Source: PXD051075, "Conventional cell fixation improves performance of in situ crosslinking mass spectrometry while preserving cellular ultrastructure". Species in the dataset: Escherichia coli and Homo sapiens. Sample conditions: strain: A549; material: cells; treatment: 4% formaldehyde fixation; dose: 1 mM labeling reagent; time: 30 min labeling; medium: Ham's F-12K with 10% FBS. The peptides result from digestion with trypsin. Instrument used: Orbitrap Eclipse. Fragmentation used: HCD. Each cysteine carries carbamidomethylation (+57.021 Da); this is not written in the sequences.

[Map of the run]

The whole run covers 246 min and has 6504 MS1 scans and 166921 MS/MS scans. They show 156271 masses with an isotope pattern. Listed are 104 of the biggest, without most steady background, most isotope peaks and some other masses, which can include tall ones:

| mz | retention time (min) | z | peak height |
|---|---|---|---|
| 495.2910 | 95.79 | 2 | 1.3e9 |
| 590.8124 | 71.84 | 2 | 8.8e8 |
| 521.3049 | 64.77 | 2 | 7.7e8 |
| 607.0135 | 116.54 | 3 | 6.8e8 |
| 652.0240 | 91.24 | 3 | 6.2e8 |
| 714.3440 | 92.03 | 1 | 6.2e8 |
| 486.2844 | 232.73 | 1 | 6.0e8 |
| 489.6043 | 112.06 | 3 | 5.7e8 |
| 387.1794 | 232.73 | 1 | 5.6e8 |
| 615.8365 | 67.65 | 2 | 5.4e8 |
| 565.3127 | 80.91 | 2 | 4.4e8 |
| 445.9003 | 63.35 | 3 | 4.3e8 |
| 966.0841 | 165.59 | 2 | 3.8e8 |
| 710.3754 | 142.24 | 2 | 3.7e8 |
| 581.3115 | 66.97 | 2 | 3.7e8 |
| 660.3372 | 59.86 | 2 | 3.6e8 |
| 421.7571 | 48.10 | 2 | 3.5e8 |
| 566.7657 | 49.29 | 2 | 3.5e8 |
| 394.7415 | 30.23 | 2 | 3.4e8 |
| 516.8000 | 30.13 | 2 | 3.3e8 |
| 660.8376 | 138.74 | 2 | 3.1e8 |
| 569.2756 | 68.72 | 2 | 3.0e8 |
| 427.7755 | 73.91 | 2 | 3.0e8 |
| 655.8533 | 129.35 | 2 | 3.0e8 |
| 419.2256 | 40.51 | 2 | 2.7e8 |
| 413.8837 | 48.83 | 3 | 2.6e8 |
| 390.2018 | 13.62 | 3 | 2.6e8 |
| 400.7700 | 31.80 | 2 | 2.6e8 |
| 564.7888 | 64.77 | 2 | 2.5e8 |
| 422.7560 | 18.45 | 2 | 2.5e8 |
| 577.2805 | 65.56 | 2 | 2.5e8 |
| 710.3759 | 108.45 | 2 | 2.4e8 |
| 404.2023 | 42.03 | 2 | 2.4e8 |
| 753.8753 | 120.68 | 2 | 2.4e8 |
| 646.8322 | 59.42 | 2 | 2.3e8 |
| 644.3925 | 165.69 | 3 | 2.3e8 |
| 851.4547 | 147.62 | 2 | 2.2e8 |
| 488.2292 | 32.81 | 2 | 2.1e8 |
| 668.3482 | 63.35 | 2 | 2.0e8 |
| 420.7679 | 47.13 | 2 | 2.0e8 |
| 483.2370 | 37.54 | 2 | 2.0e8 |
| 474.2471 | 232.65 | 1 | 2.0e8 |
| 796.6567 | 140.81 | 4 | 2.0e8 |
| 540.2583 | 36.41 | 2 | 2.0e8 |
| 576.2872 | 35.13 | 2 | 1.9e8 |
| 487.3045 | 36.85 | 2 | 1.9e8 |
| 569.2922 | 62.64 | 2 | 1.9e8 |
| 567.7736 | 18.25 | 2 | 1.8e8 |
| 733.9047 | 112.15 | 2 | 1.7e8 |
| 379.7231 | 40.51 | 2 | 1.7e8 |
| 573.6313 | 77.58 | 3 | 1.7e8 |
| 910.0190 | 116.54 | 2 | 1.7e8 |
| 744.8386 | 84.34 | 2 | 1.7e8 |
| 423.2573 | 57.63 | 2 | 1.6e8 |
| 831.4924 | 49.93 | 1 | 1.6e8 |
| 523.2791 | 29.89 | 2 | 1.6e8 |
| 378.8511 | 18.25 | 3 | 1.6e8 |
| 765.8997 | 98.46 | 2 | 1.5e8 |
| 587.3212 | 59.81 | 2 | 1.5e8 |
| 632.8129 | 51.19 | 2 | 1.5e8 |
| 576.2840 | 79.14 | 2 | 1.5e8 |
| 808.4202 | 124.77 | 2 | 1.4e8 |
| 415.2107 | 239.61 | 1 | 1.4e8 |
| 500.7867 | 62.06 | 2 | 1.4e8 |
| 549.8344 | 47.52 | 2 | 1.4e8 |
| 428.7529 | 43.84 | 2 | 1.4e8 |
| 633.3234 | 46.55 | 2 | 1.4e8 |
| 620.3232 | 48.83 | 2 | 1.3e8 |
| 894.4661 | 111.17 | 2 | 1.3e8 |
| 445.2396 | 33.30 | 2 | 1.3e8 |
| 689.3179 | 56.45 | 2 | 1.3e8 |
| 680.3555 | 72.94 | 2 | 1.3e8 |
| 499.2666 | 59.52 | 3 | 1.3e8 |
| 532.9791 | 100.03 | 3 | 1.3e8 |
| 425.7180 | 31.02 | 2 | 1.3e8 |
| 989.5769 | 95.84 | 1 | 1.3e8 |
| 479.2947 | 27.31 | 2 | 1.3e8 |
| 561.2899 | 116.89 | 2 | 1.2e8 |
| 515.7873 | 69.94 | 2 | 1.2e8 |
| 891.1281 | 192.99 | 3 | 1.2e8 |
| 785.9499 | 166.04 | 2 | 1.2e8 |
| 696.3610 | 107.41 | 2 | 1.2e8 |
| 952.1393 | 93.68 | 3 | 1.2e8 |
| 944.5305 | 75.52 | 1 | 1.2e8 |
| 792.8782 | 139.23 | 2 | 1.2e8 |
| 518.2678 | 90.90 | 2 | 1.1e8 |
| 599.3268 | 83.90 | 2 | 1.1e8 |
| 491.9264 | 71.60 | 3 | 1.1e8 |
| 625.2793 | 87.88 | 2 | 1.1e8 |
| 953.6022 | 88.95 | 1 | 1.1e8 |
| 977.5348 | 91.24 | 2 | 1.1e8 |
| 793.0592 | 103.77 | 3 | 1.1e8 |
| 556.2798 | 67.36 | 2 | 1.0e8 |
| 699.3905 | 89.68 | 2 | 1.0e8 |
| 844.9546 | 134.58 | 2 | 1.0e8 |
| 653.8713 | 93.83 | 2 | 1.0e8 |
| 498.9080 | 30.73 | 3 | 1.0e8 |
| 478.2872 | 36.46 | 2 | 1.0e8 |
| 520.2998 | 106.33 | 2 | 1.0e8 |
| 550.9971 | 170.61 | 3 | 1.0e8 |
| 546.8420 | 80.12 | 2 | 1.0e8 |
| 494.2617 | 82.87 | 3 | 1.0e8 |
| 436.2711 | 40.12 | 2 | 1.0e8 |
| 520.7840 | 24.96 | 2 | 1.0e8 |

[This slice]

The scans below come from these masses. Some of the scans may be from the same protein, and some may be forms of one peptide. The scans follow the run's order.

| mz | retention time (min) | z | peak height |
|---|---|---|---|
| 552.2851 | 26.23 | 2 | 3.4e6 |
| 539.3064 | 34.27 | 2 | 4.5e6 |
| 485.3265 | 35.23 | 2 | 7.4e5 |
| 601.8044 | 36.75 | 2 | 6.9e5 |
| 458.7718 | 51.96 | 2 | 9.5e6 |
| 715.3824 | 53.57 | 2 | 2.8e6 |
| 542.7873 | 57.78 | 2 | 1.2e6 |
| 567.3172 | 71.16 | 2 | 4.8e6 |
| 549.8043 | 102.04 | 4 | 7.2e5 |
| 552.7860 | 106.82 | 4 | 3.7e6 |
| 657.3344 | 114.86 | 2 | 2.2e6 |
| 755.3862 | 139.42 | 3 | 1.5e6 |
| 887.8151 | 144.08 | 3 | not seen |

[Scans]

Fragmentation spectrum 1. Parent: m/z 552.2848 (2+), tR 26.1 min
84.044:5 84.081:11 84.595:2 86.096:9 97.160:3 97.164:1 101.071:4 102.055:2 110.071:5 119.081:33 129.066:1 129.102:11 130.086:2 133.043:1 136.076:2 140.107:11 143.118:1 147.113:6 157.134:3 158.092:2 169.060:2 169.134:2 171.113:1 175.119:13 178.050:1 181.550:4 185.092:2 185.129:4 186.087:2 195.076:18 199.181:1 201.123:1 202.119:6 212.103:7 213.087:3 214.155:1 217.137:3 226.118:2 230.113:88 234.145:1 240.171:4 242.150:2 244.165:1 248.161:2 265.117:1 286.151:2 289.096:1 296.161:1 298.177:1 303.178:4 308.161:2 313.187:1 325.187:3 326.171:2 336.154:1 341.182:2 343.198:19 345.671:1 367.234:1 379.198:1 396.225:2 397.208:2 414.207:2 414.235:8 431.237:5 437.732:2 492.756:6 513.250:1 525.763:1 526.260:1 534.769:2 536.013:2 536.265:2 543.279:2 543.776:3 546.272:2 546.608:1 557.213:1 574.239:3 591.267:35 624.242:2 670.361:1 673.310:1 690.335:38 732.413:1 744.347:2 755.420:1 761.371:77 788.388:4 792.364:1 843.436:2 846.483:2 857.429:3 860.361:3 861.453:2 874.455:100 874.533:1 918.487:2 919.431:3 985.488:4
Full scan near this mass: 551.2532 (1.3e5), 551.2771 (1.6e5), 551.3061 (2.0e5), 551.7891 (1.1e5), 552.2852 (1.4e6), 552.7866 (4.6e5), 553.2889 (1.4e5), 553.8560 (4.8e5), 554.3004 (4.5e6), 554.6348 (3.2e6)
Marked peaks: [(175.119, "y1 +R"), (303.178, "y2 +Q"), (431.237, "y3 +Q"), (591.267, "y4 +C"), (690.335, "y5 +V"), (345.671, "y5++"), (761.371, "y6 +A"), (874.455, "y7 +L"), (437.732, "y7++"), (230.113, "b2 +TQ"), (343.198, "b3 +L"), (414.235, "b4 +A"), (158.092, "y1-NH3"), (286.151, "y2-NH3"), (414.207, "y3-NH3"), (574.239, "y4-NH3"), (673.310, "y5-NH3"), (744.347, "y6-NH3"), (857.429, "y7-NH3"), (985.488, "y8-NH3"), (212.103, "b2-H2O"), (213.087, "b2-NH3"), (325.187, "b3-H2O"), (326.171, "b3-NH3"), (396.225, "b4-H2O"), (397.208, "b4-NH3"), (202.119, "a2"), (543.279, "prec-H2O++"), (543.776, "prec-NH3++"), (143.118, "AV-CO internal"), (157.134, "LA-CO internal"), (171.113, "AV internal"), (185.129, "LA internal"), (214.155, "QL-CO internal"), (242.150, "QL internal"), (289.096, "CQ internal"), (313.187, "QLA internal"), (84.044, "immonium Q-NH3"), (86.096, "immonium L/I"), (101.071, "immonium Q"), (133.043, "immonium C(cam)")]
Sequence: TQLAVCQQR
Posterior probability: 99%
Also possible: none in contention

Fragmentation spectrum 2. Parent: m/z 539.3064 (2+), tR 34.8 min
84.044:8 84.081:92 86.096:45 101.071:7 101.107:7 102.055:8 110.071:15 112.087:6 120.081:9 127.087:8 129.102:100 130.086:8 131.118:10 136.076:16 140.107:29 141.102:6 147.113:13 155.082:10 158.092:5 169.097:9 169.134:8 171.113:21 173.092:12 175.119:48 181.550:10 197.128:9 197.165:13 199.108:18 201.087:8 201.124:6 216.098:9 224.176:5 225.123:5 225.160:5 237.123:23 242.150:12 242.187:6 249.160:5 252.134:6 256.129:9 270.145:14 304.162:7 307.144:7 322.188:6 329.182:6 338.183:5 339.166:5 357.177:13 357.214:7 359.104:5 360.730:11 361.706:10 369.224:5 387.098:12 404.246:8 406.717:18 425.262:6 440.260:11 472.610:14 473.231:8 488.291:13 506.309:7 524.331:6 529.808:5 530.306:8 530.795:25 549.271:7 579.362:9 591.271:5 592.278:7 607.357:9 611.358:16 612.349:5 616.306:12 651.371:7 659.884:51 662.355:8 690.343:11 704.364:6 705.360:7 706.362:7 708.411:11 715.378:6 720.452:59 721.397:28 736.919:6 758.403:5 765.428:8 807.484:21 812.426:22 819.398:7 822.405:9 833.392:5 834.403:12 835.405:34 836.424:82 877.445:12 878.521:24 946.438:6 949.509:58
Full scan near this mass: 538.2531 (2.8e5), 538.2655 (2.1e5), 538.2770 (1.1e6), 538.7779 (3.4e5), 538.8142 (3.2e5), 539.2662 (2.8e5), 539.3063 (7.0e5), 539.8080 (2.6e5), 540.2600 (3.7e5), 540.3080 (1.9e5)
Marked peaks: [(175.119, "y1 +R"), (322.188, "y2 +F"), (506.309, "y3 +K(prop)"), (607.357, "y4 +T"), (721.397, "y5 +N"), (836.424, "y6 +D"), (949.509, "y7 +L"), (242.187, "b2 +KL"), (357.214, "b3 +D"), (158.092, "y1-NH3"), (819.398, "y6-NH3"), (224.176, "b2-H2O"), (225.160, "b2-NH3"), (101.107, "a1"), (530.306, "prec-H2O++"), (530.795, "prec-NH3++"), (84.081, "immonium K-NH3"), (86.096, "immonium L/I"), (112.087, "immonium R-NH3"), (120.081, "immonium F")]
Sequence: KLDNTK(prop)FR
Posterior probability: 90%
Also possible: none in contention

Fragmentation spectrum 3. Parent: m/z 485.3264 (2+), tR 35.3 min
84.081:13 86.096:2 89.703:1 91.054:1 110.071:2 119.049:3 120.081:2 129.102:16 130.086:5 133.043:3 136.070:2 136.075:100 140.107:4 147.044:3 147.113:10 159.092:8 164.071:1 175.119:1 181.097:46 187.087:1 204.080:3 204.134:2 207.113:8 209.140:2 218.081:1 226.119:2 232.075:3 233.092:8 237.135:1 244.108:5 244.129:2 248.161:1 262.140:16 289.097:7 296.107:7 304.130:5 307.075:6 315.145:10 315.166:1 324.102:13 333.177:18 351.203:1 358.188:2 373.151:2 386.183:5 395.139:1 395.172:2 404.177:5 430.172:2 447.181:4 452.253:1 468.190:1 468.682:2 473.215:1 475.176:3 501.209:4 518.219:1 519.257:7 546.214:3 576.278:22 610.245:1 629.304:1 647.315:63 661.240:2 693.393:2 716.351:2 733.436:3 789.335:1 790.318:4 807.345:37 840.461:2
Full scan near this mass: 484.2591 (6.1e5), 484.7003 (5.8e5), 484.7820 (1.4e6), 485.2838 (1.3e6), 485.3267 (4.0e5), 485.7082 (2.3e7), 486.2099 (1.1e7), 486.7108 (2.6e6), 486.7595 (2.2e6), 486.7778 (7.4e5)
Marked peaks: none made
Sequence: not identified

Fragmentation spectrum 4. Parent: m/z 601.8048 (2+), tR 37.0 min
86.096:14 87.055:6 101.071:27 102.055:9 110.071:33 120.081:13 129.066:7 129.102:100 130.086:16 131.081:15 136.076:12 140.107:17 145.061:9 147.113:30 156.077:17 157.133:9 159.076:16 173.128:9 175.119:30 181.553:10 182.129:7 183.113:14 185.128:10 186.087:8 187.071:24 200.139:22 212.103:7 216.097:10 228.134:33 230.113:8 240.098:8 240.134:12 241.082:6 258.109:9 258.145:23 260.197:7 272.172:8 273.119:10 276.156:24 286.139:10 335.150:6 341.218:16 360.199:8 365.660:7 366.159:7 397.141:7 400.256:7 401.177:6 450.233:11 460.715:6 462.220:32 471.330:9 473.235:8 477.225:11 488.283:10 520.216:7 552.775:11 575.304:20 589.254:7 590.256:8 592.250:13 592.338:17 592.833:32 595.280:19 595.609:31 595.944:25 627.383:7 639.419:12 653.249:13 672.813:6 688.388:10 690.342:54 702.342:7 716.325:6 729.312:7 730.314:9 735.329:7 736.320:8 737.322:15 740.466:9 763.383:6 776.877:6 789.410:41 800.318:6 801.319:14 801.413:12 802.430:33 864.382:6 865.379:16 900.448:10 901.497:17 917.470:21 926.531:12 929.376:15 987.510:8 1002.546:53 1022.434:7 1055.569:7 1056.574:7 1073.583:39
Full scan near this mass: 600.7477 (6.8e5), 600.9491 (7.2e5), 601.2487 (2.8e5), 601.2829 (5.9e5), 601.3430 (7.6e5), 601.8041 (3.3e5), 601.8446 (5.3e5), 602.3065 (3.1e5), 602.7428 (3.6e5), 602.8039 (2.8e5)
Marked peaks: [(175.119, "y1 +R"), (488.283, "y3 +K(prop)E"), (690.342, "y5 +SD"), (789.410, "y6 +V"), (917.470, "y7 +Q"), (187.071, "b2 +GE"), (286.139, "b3 +V"), (900.448, "y7-NH3"), (159.076, "a2"), (258.145, "a3"), (101.071, "immonium Q"), (102.055, "immonium E")]
Sequence: GEVQVSDK(prop)ER
Posterior probability: 90%
Also possible: none in contention

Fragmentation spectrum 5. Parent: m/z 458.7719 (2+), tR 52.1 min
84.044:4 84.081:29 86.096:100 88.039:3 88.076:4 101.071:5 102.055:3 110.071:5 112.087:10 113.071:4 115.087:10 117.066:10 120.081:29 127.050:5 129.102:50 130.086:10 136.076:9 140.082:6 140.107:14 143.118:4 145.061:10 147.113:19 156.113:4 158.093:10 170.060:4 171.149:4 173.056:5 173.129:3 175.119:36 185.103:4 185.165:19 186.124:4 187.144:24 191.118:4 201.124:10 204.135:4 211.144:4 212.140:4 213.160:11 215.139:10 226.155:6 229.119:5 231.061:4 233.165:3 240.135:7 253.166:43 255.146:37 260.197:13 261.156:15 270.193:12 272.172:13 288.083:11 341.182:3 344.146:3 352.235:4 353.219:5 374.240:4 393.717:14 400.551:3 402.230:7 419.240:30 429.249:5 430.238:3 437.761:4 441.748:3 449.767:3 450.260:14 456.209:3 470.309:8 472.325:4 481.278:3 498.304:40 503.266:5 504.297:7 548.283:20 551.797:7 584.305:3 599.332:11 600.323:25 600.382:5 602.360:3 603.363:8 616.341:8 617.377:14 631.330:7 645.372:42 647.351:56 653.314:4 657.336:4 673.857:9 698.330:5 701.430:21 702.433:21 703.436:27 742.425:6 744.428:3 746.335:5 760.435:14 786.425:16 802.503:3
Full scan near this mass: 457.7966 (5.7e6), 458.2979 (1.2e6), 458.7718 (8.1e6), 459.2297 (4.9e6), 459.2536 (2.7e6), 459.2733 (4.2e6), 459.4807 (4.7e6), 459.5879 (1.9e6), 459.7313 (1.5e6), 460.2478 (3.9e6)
Marked peaks: [(175.119, "y1 +R"), (272.172, "y2 +P"), (419.240, "y3 +F"), (548.283, "y4 +E"), (647.351, "y5 +V"), (402.230, "y6++ +R"), (270.193, "b2 +LR"), (498.304, "b4 +VE"), (645.372, "b5 +F"), (742.425, "b6 +P"), (158.093, "y1-NH3"), (255.146, "y2-NH3"), (786.425, "y6-NH3"), (393.717, "y6-NH3++"), (253.166, "b2-NH3"), (352.235, "b3-NH3"), (481.278, "b4-NH3"), (470.309, "a4"), (617.377, "a5"), (449.767, "prec-H2O++"), (450.260, "prec-NH3++"), (201.124, "VE-CO internal"), (229.119, "VE internal"), (84.044, "immonium E-H2O"), (86.096, "immonium L/I"), (102.055, "immonium E"), (112.087, "immonium R-NH3"), (120.081, "immonium F")]
Sequence: LRVEFPR
Posterior probability: 99%
Also possible: none in contention

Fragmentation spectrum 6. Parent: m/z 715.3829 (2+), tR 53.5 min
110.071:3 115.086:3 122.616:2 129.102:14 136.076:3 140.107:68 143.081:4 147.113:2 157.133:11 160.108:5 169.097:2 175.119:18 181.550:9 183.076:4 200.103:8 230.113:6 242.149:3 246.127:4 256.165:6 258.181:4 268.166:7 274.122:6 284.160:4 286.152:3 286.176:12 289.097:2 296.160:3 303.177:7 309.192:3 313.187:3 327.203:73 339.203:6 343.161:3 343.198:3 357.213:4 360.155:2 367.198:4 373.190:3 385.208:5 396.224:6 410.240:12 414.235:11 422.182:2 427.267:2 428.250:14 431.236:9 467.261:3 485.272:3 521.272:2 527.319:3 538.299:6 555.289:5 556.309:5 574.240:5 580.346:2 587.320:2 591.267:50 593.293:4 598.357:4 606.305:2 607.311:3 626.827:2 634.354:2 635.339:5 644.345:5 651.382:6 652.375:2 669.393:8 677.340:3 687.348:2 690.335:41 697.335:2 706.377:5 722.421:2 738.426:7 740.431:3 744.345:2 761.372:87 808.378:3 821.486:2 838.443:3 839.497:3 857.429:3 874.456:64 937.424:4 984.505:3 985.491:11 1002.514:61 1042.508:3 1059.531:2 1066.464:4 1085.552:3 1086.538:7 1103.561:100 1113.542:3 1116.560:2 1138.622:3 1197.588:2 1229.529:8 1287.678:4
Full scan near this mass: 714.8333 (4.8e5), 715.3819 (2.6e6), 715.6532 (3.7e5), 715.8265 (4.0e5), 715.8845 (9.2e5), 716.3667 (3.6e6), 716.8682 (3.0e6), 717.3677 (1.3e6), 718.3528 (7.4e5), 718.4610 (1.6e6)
Relative to scan 1, the neutral mass is about 326.20 Da heavier. Recurring here: scan 1's y1, y2, y3, y4, y5, y6 and y7. Moved by the same mass: scan 1's b2 to 556.309 (b5 here), b3 to 669.393 (b6 here), b4 to 740.431 (b7 here).
Marked peaks: [(175.119, "y1 +R"), (303.177, "y2 +Q"), (431.236, "y3 +Q"), (591.267, "y4 +C"), (690.335, "y5 +V"), (761.372, "y6 +A"), (874.456, "y7 +L"), (1002.514, "y8 +Q"), (1103.561, "y9 +T"), (1287.678, "y10 +K(prop)"), (644.345, "y10++"), (143.081, "b2 +AA"), (327.203, "b3 +K(prop)"), (428.250, "b4 +T"), (556.309, "b5 +Q"), (669.393, "b6 +L"), (740.431, "b7 +A"), (839.497, "b8 +V"), (286.152, "y2-NH3"), (574.240, "y4-NH3"), (744.345, "y6-NH3"), (857.429, "y7-NH3"), (985.491, "y8-NH3"), (1085.552, "y9-H2O"), (1086.538, "y9-NH3"), (635.339, "y10-H2O++"), (309.192, "b3-H2O"), (410.240, "b4-H2O"), (538.299, "b5-H2O"), (651.382, "b6-H2O"), (722.421, "b7-H2O"), (821.486, "b8-H2O"), (555.289, "b10-H2O++"), (115.086, "a2"), (706.377, "prec-H2O++"), (230.113, "TQ internal"), (242.149, "QL internal"), (256.165, "AK(prop) internal"), (258.181, "K(prop)T-CO internal"), (268.166, "K(prop)T-H2O internal"), (286.176, "K(prop)T internal"), (289.097, "CQ internal"), (313.187, "QLA internal"), (339.203, "AK(prop)T-H2O internal"), (343.198, "TQL internal"), (357.213, "AK(prop)T internal"), (396.224, "K(prop)TQ-H2O internal"), (414.235, "K(prop)TQ internal"), (485.272, "AK(prop)TQ internal"), (527.319, "K(prop)TQL internal")]
Sequence: AAK(prop)TQLAVCQQR
Posterior probability: 90%
Also possible: none in contention

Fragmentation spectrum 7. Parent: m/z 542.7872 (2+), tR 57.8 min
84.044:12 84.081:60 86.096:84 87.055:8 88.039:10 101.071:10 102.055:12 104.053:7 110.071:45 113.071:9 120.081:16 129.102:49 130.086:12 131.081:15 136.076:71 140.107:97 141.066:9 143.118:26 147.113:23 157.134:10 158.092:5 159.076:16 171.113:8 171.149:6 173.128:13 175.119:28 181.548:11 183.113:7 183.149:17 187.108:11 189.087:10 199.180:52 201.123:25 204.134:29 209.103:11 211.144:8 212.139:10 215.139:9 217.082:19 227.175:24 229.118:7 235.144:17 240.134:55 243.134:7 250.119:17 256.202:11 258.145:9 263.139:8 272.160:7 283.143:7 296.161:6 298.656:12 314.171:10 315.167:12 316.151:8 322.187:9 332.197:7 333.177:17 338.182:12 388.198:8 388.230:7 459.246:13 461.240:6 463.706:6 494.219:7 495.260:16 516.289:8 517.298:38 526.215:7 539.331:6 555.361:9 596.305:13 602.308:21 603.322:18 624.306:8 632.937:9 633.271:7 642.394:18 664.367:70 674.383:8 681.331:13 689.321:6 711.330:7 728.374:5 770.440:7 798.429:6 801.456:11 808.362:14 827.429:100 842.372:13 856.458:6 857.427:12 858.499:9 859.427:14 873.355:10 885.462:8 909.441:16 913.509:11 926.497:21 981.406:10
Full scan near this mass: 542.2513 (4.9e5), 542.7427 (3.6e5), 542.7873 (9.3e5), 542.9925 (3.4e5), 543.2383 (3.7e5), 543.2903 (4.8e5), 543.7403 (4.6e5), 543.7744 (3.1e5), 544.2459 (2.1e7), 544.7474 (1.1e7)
Marked peaks: [(147.113, "y1 +K"), (204.134, "y2 +G"), (333.177, "y3 +E"), (517.298, "y4 +K(prop)"), (664.367, "y5 +F"), (827.429, "y6 +Y"), (926.497, "y7 +V"), (159.076, "b2 +GT"), (258.145, "b3 +V"), (129.102, "y1-H2O"), (130.086, "y1-NH3"), (187.108, "y2-NH3"), (315.167, "y3-H2O"), (316.151, "y3-NH3"), (141.066, "b2-H2O"), (240.134, "b3-H2O"), (131.081, "a2"), (461.240, "FK(prop)E internal"), (495.260, "YFK(prop) internal"), (624.306, "YFK(prop)E internal"), (84.044, "immonium E-H2O"), (84.081, "immonium K-NH3"), (102.055, "immonium E"), (120.081, "immonium F"), (136.076, "immonium Y")]
Sequence: GTVYFK(prop)EGK
Posterior probability: 90%
Also possible: none in contention

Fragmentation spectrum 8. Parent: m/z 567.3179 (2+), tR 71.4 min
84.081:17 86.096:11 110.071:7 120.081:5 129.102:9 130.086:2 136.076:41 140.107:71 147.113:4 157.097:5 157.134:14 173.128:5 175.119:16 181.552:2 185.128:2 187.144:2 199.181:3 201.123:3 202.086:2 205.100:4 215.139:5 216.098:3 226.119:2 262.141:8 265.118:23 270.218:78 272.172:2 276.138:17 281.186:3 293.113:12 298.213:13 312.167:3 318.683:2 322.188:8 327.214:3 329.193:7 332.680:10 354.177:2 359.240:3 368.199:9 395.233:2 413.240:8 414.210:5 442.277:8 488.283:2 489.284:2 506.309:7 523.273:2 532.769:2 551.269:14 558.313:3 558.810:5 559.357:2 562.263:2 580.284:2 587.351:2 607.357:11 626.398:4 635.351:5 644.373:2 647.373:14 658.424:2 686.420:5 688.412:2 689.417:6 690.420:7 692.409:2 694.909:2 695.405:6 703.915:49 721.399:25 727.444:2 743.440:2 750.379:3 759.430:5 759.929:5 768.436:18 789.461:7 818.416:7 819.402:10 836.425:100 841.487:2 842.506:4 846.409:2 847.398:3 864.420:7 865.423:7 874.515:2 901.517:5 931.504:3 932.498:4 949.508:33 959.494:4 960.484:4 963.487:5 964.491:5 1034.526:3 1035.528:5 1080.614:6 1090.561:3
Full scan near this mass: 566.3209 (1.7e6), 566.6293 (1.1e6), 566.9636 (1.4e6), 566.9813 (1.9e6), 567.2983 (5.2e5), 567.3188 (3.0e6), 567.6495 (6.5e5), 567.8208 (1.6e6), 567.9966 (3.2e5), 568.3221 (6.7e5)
Relative to scan 2, the neutral mass is about 56.02 Da heavier. The peaks in common include that scan's y1, y2, y3, y4, y5, y6 and y7. Shifted by that mass: that scan's b2 to 298.213, b3 to 413.240.
Marked peaks: [(175.119, "y1 +R"), (322.188, "y2 +F"), (506.309, "y3 +K(prop)"), (607.357, "y4 +T"), (721.399, "y5 +N"), (836.425, "y6 +D"), (949.508, "y7 +L"), (298.213, "b2 +K(prop)L"), (413.240, "b3 +D"), (489.284, "y3-NH3"), (818.416, "y6-H2O"), (819.402, "y6-NH3"), (931.504, "y7-H2O"), (281.186, "b2-NH3"), (395.233, "b3-H2O"), (157.134, "a1"), (270.218, "a2"), (558.313, "prec-H2O++"), (558.810, "prec-NH3++"), (216.098, "NT internal"), (86.096, "immonium L/I"), (120.081, "immonium F")]
Sequence: K(prop)LDNTK(prop)FR
Posterior probability: 85%
Also possible: none in contention

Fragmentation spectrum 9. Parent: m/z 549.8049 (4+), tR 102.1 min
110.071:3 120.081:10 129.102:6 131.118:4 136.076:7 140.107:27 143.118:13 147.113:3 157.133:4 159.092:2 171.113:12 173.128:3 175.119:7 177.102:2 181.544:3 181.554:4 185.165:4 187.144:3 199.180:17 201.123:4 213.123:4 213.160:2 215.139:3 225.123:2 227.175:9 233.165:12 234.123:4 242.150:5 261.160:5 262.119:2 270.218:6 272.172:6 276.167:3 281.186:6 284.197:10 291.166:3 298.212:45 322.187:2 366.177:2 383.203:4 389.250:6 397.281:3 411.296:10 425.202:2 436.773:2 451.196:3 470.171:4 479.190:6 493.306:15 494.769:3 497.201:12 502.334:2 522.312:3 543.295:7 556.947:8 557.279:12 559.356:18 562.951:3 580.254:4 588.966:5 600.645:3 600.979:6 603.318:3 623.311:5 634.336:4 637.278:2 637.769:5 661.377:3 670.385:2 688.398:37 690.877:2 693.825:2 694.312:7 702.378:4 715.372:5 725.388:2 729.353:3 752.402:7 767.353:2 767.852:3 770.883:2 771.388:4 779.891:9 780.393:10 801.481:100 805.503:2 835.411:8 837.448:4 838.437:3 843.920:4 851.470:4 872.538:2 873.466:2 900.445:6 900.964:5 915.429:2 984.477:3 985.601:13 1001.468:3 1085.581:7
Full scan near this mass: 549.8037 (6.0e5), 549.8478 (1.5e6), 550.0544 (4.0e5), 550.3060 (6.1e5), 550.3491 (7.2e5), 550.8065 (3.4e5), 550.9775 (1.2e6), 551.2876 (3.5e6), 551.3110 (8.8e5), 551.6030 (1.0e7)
Marked peaks: [(175.119, "y1 +R"), (272.172, "y2 +P"), (522.312, "y4 +HI"), (752.402, "y6 +TE"), (851.470, "y7 +V"), (494.769, "y8++ +H"), (1085.581, "y9 +P"), (543.295, "y9++"), (623.311, "y10++ +C"), (715.372, "y11++ +K(prop)"), (779.891, "y12++ +E"), (843.920, "y13++ +Q"), (562.951, "y13+++"), (600.645, "y14+++ +L"), (171.113, "b2 +AV"), (284.197, "b3 +L"), (397.281, "b4 +L"), (634.336, "y5-NH3"), (770.883, "y12-H2O++"), (835.411, "y13-NH3++"), (143.118, "a2"), (110.071, "immonium H"), (600.979, "y14+++ M+1"), (771.388, "y12-H2O++ M+1"), (780.393, "y12++ M+1")]
Sequence: AVLLLQEK(prop)CPHVTEHIPR
Posterior probability: 90%
Also possible: none in contention

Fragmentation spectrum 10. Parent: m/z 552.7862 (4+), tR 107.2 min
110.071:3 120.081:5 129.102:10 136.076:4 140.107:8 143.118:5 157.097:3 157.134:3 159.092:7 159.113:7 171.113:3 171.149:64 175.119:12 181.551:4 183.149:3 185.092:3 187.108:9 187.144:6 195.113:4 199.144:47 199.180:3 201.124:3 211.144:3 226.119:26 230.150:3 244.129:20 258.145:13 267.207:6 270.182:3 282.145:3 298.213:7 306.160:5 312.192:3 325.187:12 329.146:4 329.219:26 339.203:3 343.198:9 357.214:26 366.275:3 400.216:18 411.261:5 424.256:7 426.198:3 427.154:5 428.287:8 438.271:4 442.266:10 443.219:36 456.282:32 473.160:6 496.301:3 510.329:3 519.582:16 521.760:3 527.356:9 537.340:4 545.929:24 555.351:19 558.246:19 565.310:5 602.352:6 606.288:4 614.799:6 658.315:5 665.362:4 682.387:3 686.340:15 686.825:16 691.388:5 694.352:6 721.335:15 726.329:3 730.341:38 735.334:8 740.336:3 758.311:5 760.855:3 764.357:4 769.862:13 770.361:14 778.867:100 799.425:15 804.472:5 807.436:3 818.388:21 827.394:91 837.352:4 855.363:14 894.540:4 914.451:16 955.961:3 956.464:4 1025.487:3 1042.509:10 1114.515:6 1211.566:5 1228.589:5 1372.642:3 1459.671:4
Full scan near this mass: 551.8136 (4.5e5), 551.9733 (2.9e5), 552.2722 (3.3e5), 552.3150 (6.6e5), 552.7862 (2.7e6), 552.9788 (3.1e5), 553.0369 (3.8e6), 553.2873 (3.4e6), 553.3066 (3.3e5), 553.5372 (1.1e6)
Marked peaks: [(175.119, "y1 +R"), (306.160, "y2 +M"), (443.219, "y3 +H"), (558.246, "y4 +D"), (686.340, "y5 +K"), (799.425, "y6 +L"), (400.216, "y6++"), (914.451, "y7 +D"), (1042.509, "y8 +Q"), (521.760, "y8++"), (1228.589, "y9 +W"), (614.799, "y9++"), (658.315, "y10++ +S"), (1372.642, "y11 +G"), (686.825, "y11++"), (1459.671, "y12 +S"), (730.341, "y12++"), (778.867, "y13++ +P"), (519.582, "y13+++"), (827.394, "y14++ +P"), (955.961, "y17++ +SGL"), (199.144, "b2 +VV"), (298.213, "b3 +V"), (442.266, "b5 +SG"), (555.351, "b6 +L"), (1025.487, "y8-NH3"), (1211.566, "y9-NH3"), (606.288, "y9-NH3++"), (721.335, "y12-H2O++"), (769.862, "y13-H2O++"), (770.361, "y13-NH3++"), (818.388, "y14-H2O++"), (424.256, "b5-H2O"), (537.340, "b6-H2O"), (171.149, "a2"), (527.356, "a6"), (143.118, "GL-CO internal"), (157.097, "PS-CO internal"), (159.113, "VS-CO internal"), (171.113, "GL internal"), (183.149, "LP-CO internal"), (185.092, "PS internal"), (187.108, "VS internal"), (195.113, "PP internal"), (211.144, "LP internal"), (244.129, "KD internal"), (258.145, "SGL internal"), (282.145, "PPS internal"), (329.146, "PSGS internal"), (343.198, "VVSG internal"), (357.214, "DLK internal"), (426.198, "PPSGS internal"), (110.071, "immonium H"), (159.092, "immonium W"), (956.464, "y17++ M+1")]
Sequence: VVVSGLPPSGSWQDLKDHMR
Posterior probability: 99%
Also possible: none in contention

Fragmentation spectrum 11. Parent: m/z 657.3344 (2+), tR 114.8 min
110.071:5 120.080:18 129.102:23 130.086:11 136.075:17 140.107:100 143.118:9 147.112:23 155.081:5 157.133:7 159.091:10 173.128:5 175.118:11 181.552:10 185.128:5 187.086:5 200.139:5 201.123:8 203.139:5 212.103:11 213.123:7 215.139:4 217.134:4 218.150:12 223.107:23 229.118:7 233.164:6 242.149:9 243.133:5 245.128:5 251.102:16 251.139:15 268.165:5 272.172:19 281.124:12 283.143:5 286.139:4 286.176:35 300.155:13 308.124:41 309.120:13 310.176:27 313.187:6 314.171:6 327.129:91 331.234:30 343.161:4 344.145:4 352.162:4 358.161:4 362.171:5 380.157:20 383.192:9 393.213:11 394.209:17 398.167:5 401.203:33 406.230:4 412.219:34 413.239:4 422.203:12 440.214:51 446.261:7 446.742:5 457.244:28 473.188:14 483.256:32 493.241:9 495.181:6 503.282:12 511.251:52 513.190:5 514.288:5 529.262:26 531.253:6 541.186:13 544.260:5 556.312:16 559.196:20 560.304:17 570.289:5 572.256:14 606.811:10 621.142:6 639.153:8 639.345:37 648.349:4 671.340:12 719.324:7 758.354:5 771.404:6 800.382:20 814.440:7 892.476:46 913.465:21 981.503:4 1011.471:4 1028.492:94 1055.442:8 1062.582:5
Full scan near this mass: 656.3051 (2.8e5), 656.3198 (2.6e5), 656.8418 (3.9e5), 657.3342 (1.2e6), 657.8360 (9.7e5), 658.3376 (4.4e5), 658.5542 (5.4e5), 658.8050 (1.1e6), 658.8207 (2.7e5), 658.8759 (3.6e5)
Marked peaks: [(147.112, "y1 +K"), (310.176, "y2 +Y"), (457.244, "y3 +F"), (556.312, "y4 +V"), (671.340, "y5 +D"), (800.382, "y6 +E"), (913.465, "y7 +I"), (1028.492, "y8 +D"), (606.811, "y9++ +K(prop)"), (286.176, "b2 +TK(prop)"), (401.203, "b3 +D"), (514.288, "b4 +I"), (758.354, "b6 +ED"), (129.102, "y1-H2O"), (130.086, "y1-NH3"), (440.214, "y3-NH3"), (1011.471, "y8-NH3"), (268.165, "b2-H2O"), (383.192, "b3-H2O"), (344.145, "EDV internal"), (358.161, "DIE internal"), (362.171, "DVF internal"), (413.239, "K(prop)DI internal"), (473.188, "DIED internal"), (120.080, "immonium F"), (136.075, "immonium Y")]
Sequence: TK(prop)DIEDVFYK
Posterior probability: 90%
Also possible: none in contention

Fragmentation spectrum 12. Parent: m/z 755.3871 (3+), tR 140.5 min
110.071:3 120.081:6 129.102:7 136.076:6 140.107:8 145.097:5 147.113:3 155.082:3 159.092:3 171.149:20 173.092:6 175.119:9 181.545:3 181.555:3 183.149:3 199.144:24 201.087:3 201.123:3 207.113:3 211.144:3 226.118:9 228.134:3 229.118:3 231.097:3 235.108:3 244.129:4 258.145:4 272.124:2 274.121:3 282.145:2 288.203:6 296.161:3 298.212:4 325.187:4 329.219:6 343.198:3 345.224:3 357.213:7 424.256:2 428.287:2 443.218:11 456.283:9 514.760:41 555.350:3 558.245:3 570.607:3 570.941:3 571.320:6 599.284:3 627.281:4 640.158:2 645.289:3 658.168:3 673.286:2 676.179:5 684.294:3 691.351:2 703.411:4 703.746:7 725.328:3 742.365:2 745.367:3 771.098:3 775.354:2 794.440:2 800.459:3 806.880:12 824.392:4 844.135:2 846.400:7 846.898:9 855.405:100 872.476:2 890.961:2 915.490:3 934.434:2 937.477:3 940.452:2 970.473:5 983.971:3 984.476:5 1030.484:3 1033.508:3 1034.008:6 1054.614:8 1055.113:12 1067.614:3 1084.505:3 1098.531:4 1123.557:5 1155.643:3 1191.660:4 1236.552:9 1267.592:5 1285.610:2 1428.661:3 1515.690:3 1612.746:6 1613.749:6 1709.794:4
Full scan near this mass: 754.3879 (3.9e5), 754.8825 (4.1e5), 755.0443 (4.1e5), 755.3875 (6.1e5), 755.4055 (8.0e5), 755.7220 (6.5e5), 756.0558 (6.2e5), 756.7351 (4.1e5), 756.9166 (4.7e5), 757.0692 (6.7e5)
Compared with scan 10, the neutral mass is about 56.02 Da heavier. Shared peaks include that scan's b2, b3, b6, y1, y3 and y4. Shifted by that mass: that scan's y5 to 742.365, y7 to 970.473, y8 to 1098.531, y11 to 1428.661, y12 to 1515.690.
Marked peaks: [(175.119, "y1 +R"), (443.218, "y3 +HM"), (558.245, "y4 +D"), (742.365, "y5 +K(prop)"), (970.473, "y7 +DL"), (1098.531, "y8 +Q"), (1428.661, "y11 +GSW"), (1515.690, "y12 +S"), (1612.746, "y13 +P"), (806.880, "y13++"), (1709.794, "y14 +P"), (855.405, "y14++"), (940.452, "y16++ +GL"), (983.971, "y17++ +S"), (1033.508, "y18++ +V"), (199.144, "b2 +VV"), (298.212, "b3 +V"), (555.350, "b6 +SGL"), (725.328, "y5-NH3"), (1267.592, "y9-NH3"), (846.400, "y14-H2O++"), (846.898, "y14-NH3++"), (424.256, "b5-H2O"), (171.149, "a2"), (183.149, "LP-CO internal"), (201.123, "DL-CO internal"), (211.144, "LP internal"), (226.118, "VSG-H2O internal"), (229.118, "DL internal"), (244.129, "VSG internal"), (258.145, "SGL internal"), (282.145, "PPS internal"), (343.198, "VVSG internal"), (357.213, "VSGL internal"), (110.071, "immonium H"), (159.092, "immonium W"), (984.476, "y17++ M+1"), (1034.008, "y18++ M+1"), (1613.749, "y13 M+1")]
Sequence: VVVSGLPPSGSWQDLK(prop)DHMR
Posterior probability: 90%
Also possible: none in contention

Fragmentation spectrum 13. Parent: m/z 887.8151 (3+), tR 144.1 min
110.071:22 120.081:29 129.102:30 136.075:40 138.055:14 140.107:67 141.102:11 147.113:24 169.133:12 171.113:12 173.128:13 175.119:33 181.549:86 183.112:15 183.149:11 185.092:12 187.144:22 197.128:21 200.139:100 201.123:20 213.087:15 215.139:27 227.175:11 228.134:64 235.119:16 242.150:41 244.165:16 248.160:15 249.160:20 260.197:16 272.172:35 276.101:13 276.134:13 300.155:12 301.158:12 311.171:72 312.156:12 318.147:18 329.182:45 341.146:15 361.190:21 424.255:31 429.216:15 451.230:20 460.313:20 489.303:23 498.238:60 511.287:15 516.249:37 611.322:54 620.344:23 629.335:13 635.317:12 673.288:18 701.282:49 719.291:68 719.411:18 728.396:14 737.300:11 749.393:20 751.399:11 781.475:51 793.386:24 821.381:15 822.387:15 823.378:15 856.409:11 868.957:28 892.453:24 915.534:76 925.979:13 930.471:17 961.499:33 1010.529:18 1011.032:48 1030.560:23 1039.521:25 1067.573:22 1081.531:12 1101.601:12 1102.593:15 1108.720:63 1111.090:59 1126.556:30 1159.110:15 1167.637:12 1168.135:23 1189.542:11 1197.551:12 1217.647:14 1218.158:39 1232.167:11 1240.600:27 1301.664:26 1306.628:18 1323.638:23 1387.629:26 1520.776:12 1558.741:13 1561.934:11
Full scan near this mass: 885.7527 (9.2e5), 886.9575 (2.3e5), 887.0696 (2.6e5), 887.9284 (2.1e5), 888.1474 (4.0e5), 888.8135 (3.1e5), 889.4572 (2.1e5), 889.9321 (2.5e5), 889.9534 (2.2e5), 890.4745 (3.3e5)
Marked peaks: [(147.113, "y1 +K"), (248.160, "y2 +T"), (489.303, "y4 +GK(prop)"), (620.344, "y5 +M"), (719.411, "y6 +V"), (915.534, "y8 +PV"), (1030.560, "y9 +D"), (1101.601, "y10 +A"), (1010.529, "y19++"), (1217.647, "y23++"), (228.134, "b2 +NI"), (329.182, "b3 +T"), (129.102, "y1-H2O"), (311.171, "b3-H2O"), (312.156, "b3-NH3"), (424.255, "b4-H2O"), (511.287, "b5-H2O"), (200.139, "a2"), (451.230, "HLEA internal"), (635.317, "PSHLEA internal"), (110.071, "immonium H"), (1218.158, "y23++ M+1")]
Sequence: NITLSLVANPSHLEAADPVVMGK(prop)TK
Posterior probability: 90%
Also possible: none in contention

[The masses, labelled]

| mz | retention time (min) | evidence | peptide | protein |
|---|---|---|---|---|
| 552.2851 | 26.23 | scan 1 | TQLAVCQQR | FKBP4 |
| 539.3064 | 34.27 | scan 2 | KLDNTK(prop)FR | SRSF1 |
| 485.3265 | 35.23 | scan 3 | unlabelled | - |
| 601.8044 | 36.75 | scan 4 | GEVQVSDK(prop)ER | SBDS |
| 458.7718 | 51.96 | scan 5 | LRVEFPR | SRSF1 (or a close relative) |
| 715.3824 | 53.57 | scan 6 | AAK(prop)TQLAVCQQR | FKBP4 |
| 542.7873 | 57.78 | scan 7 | GTVYFK(prop)EGK | FKBP4 |
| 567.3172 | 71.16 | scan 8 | K(prop)LDNTK(prop)FR | SRSF1 |
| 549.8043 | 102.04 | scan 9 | AVLLLQEK(prop)CPHVTEHIPR | LSS |
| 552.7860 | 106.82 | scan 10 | VVVSGLPPSGSWQDLKDHMR | SRSF1 |
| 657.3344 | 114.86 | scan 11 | TK(prop)DIEDVFYK | SRSF1 |
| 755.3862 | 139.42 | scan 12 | VVVSGLPPSGSWQDLK(prop)DHMR | SRSF1 |
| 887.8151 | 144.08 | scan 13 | NITLSLVANPSHLEAADPVVMGK(prop)TK | OGDH |

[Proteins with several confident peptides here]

- Scans 1, 6 and 7: 3 peptides of Peptidyl-prolyl cis-trans isomerase FKBP4 (FKBP4, Q02790). These scans cover residues 277-285 and 388-399 of its 459 residues.
- Scans 2, 5, 8, 10, 11 and 12: 4 peptides of Serine/arginine-rich splicing factor 1 (SRSF1, Q07955). These scans cover residues 29-38, 84-90, 123-142 and 174-181 of its 248 residues. 1 of the peptides could also come from a close relative.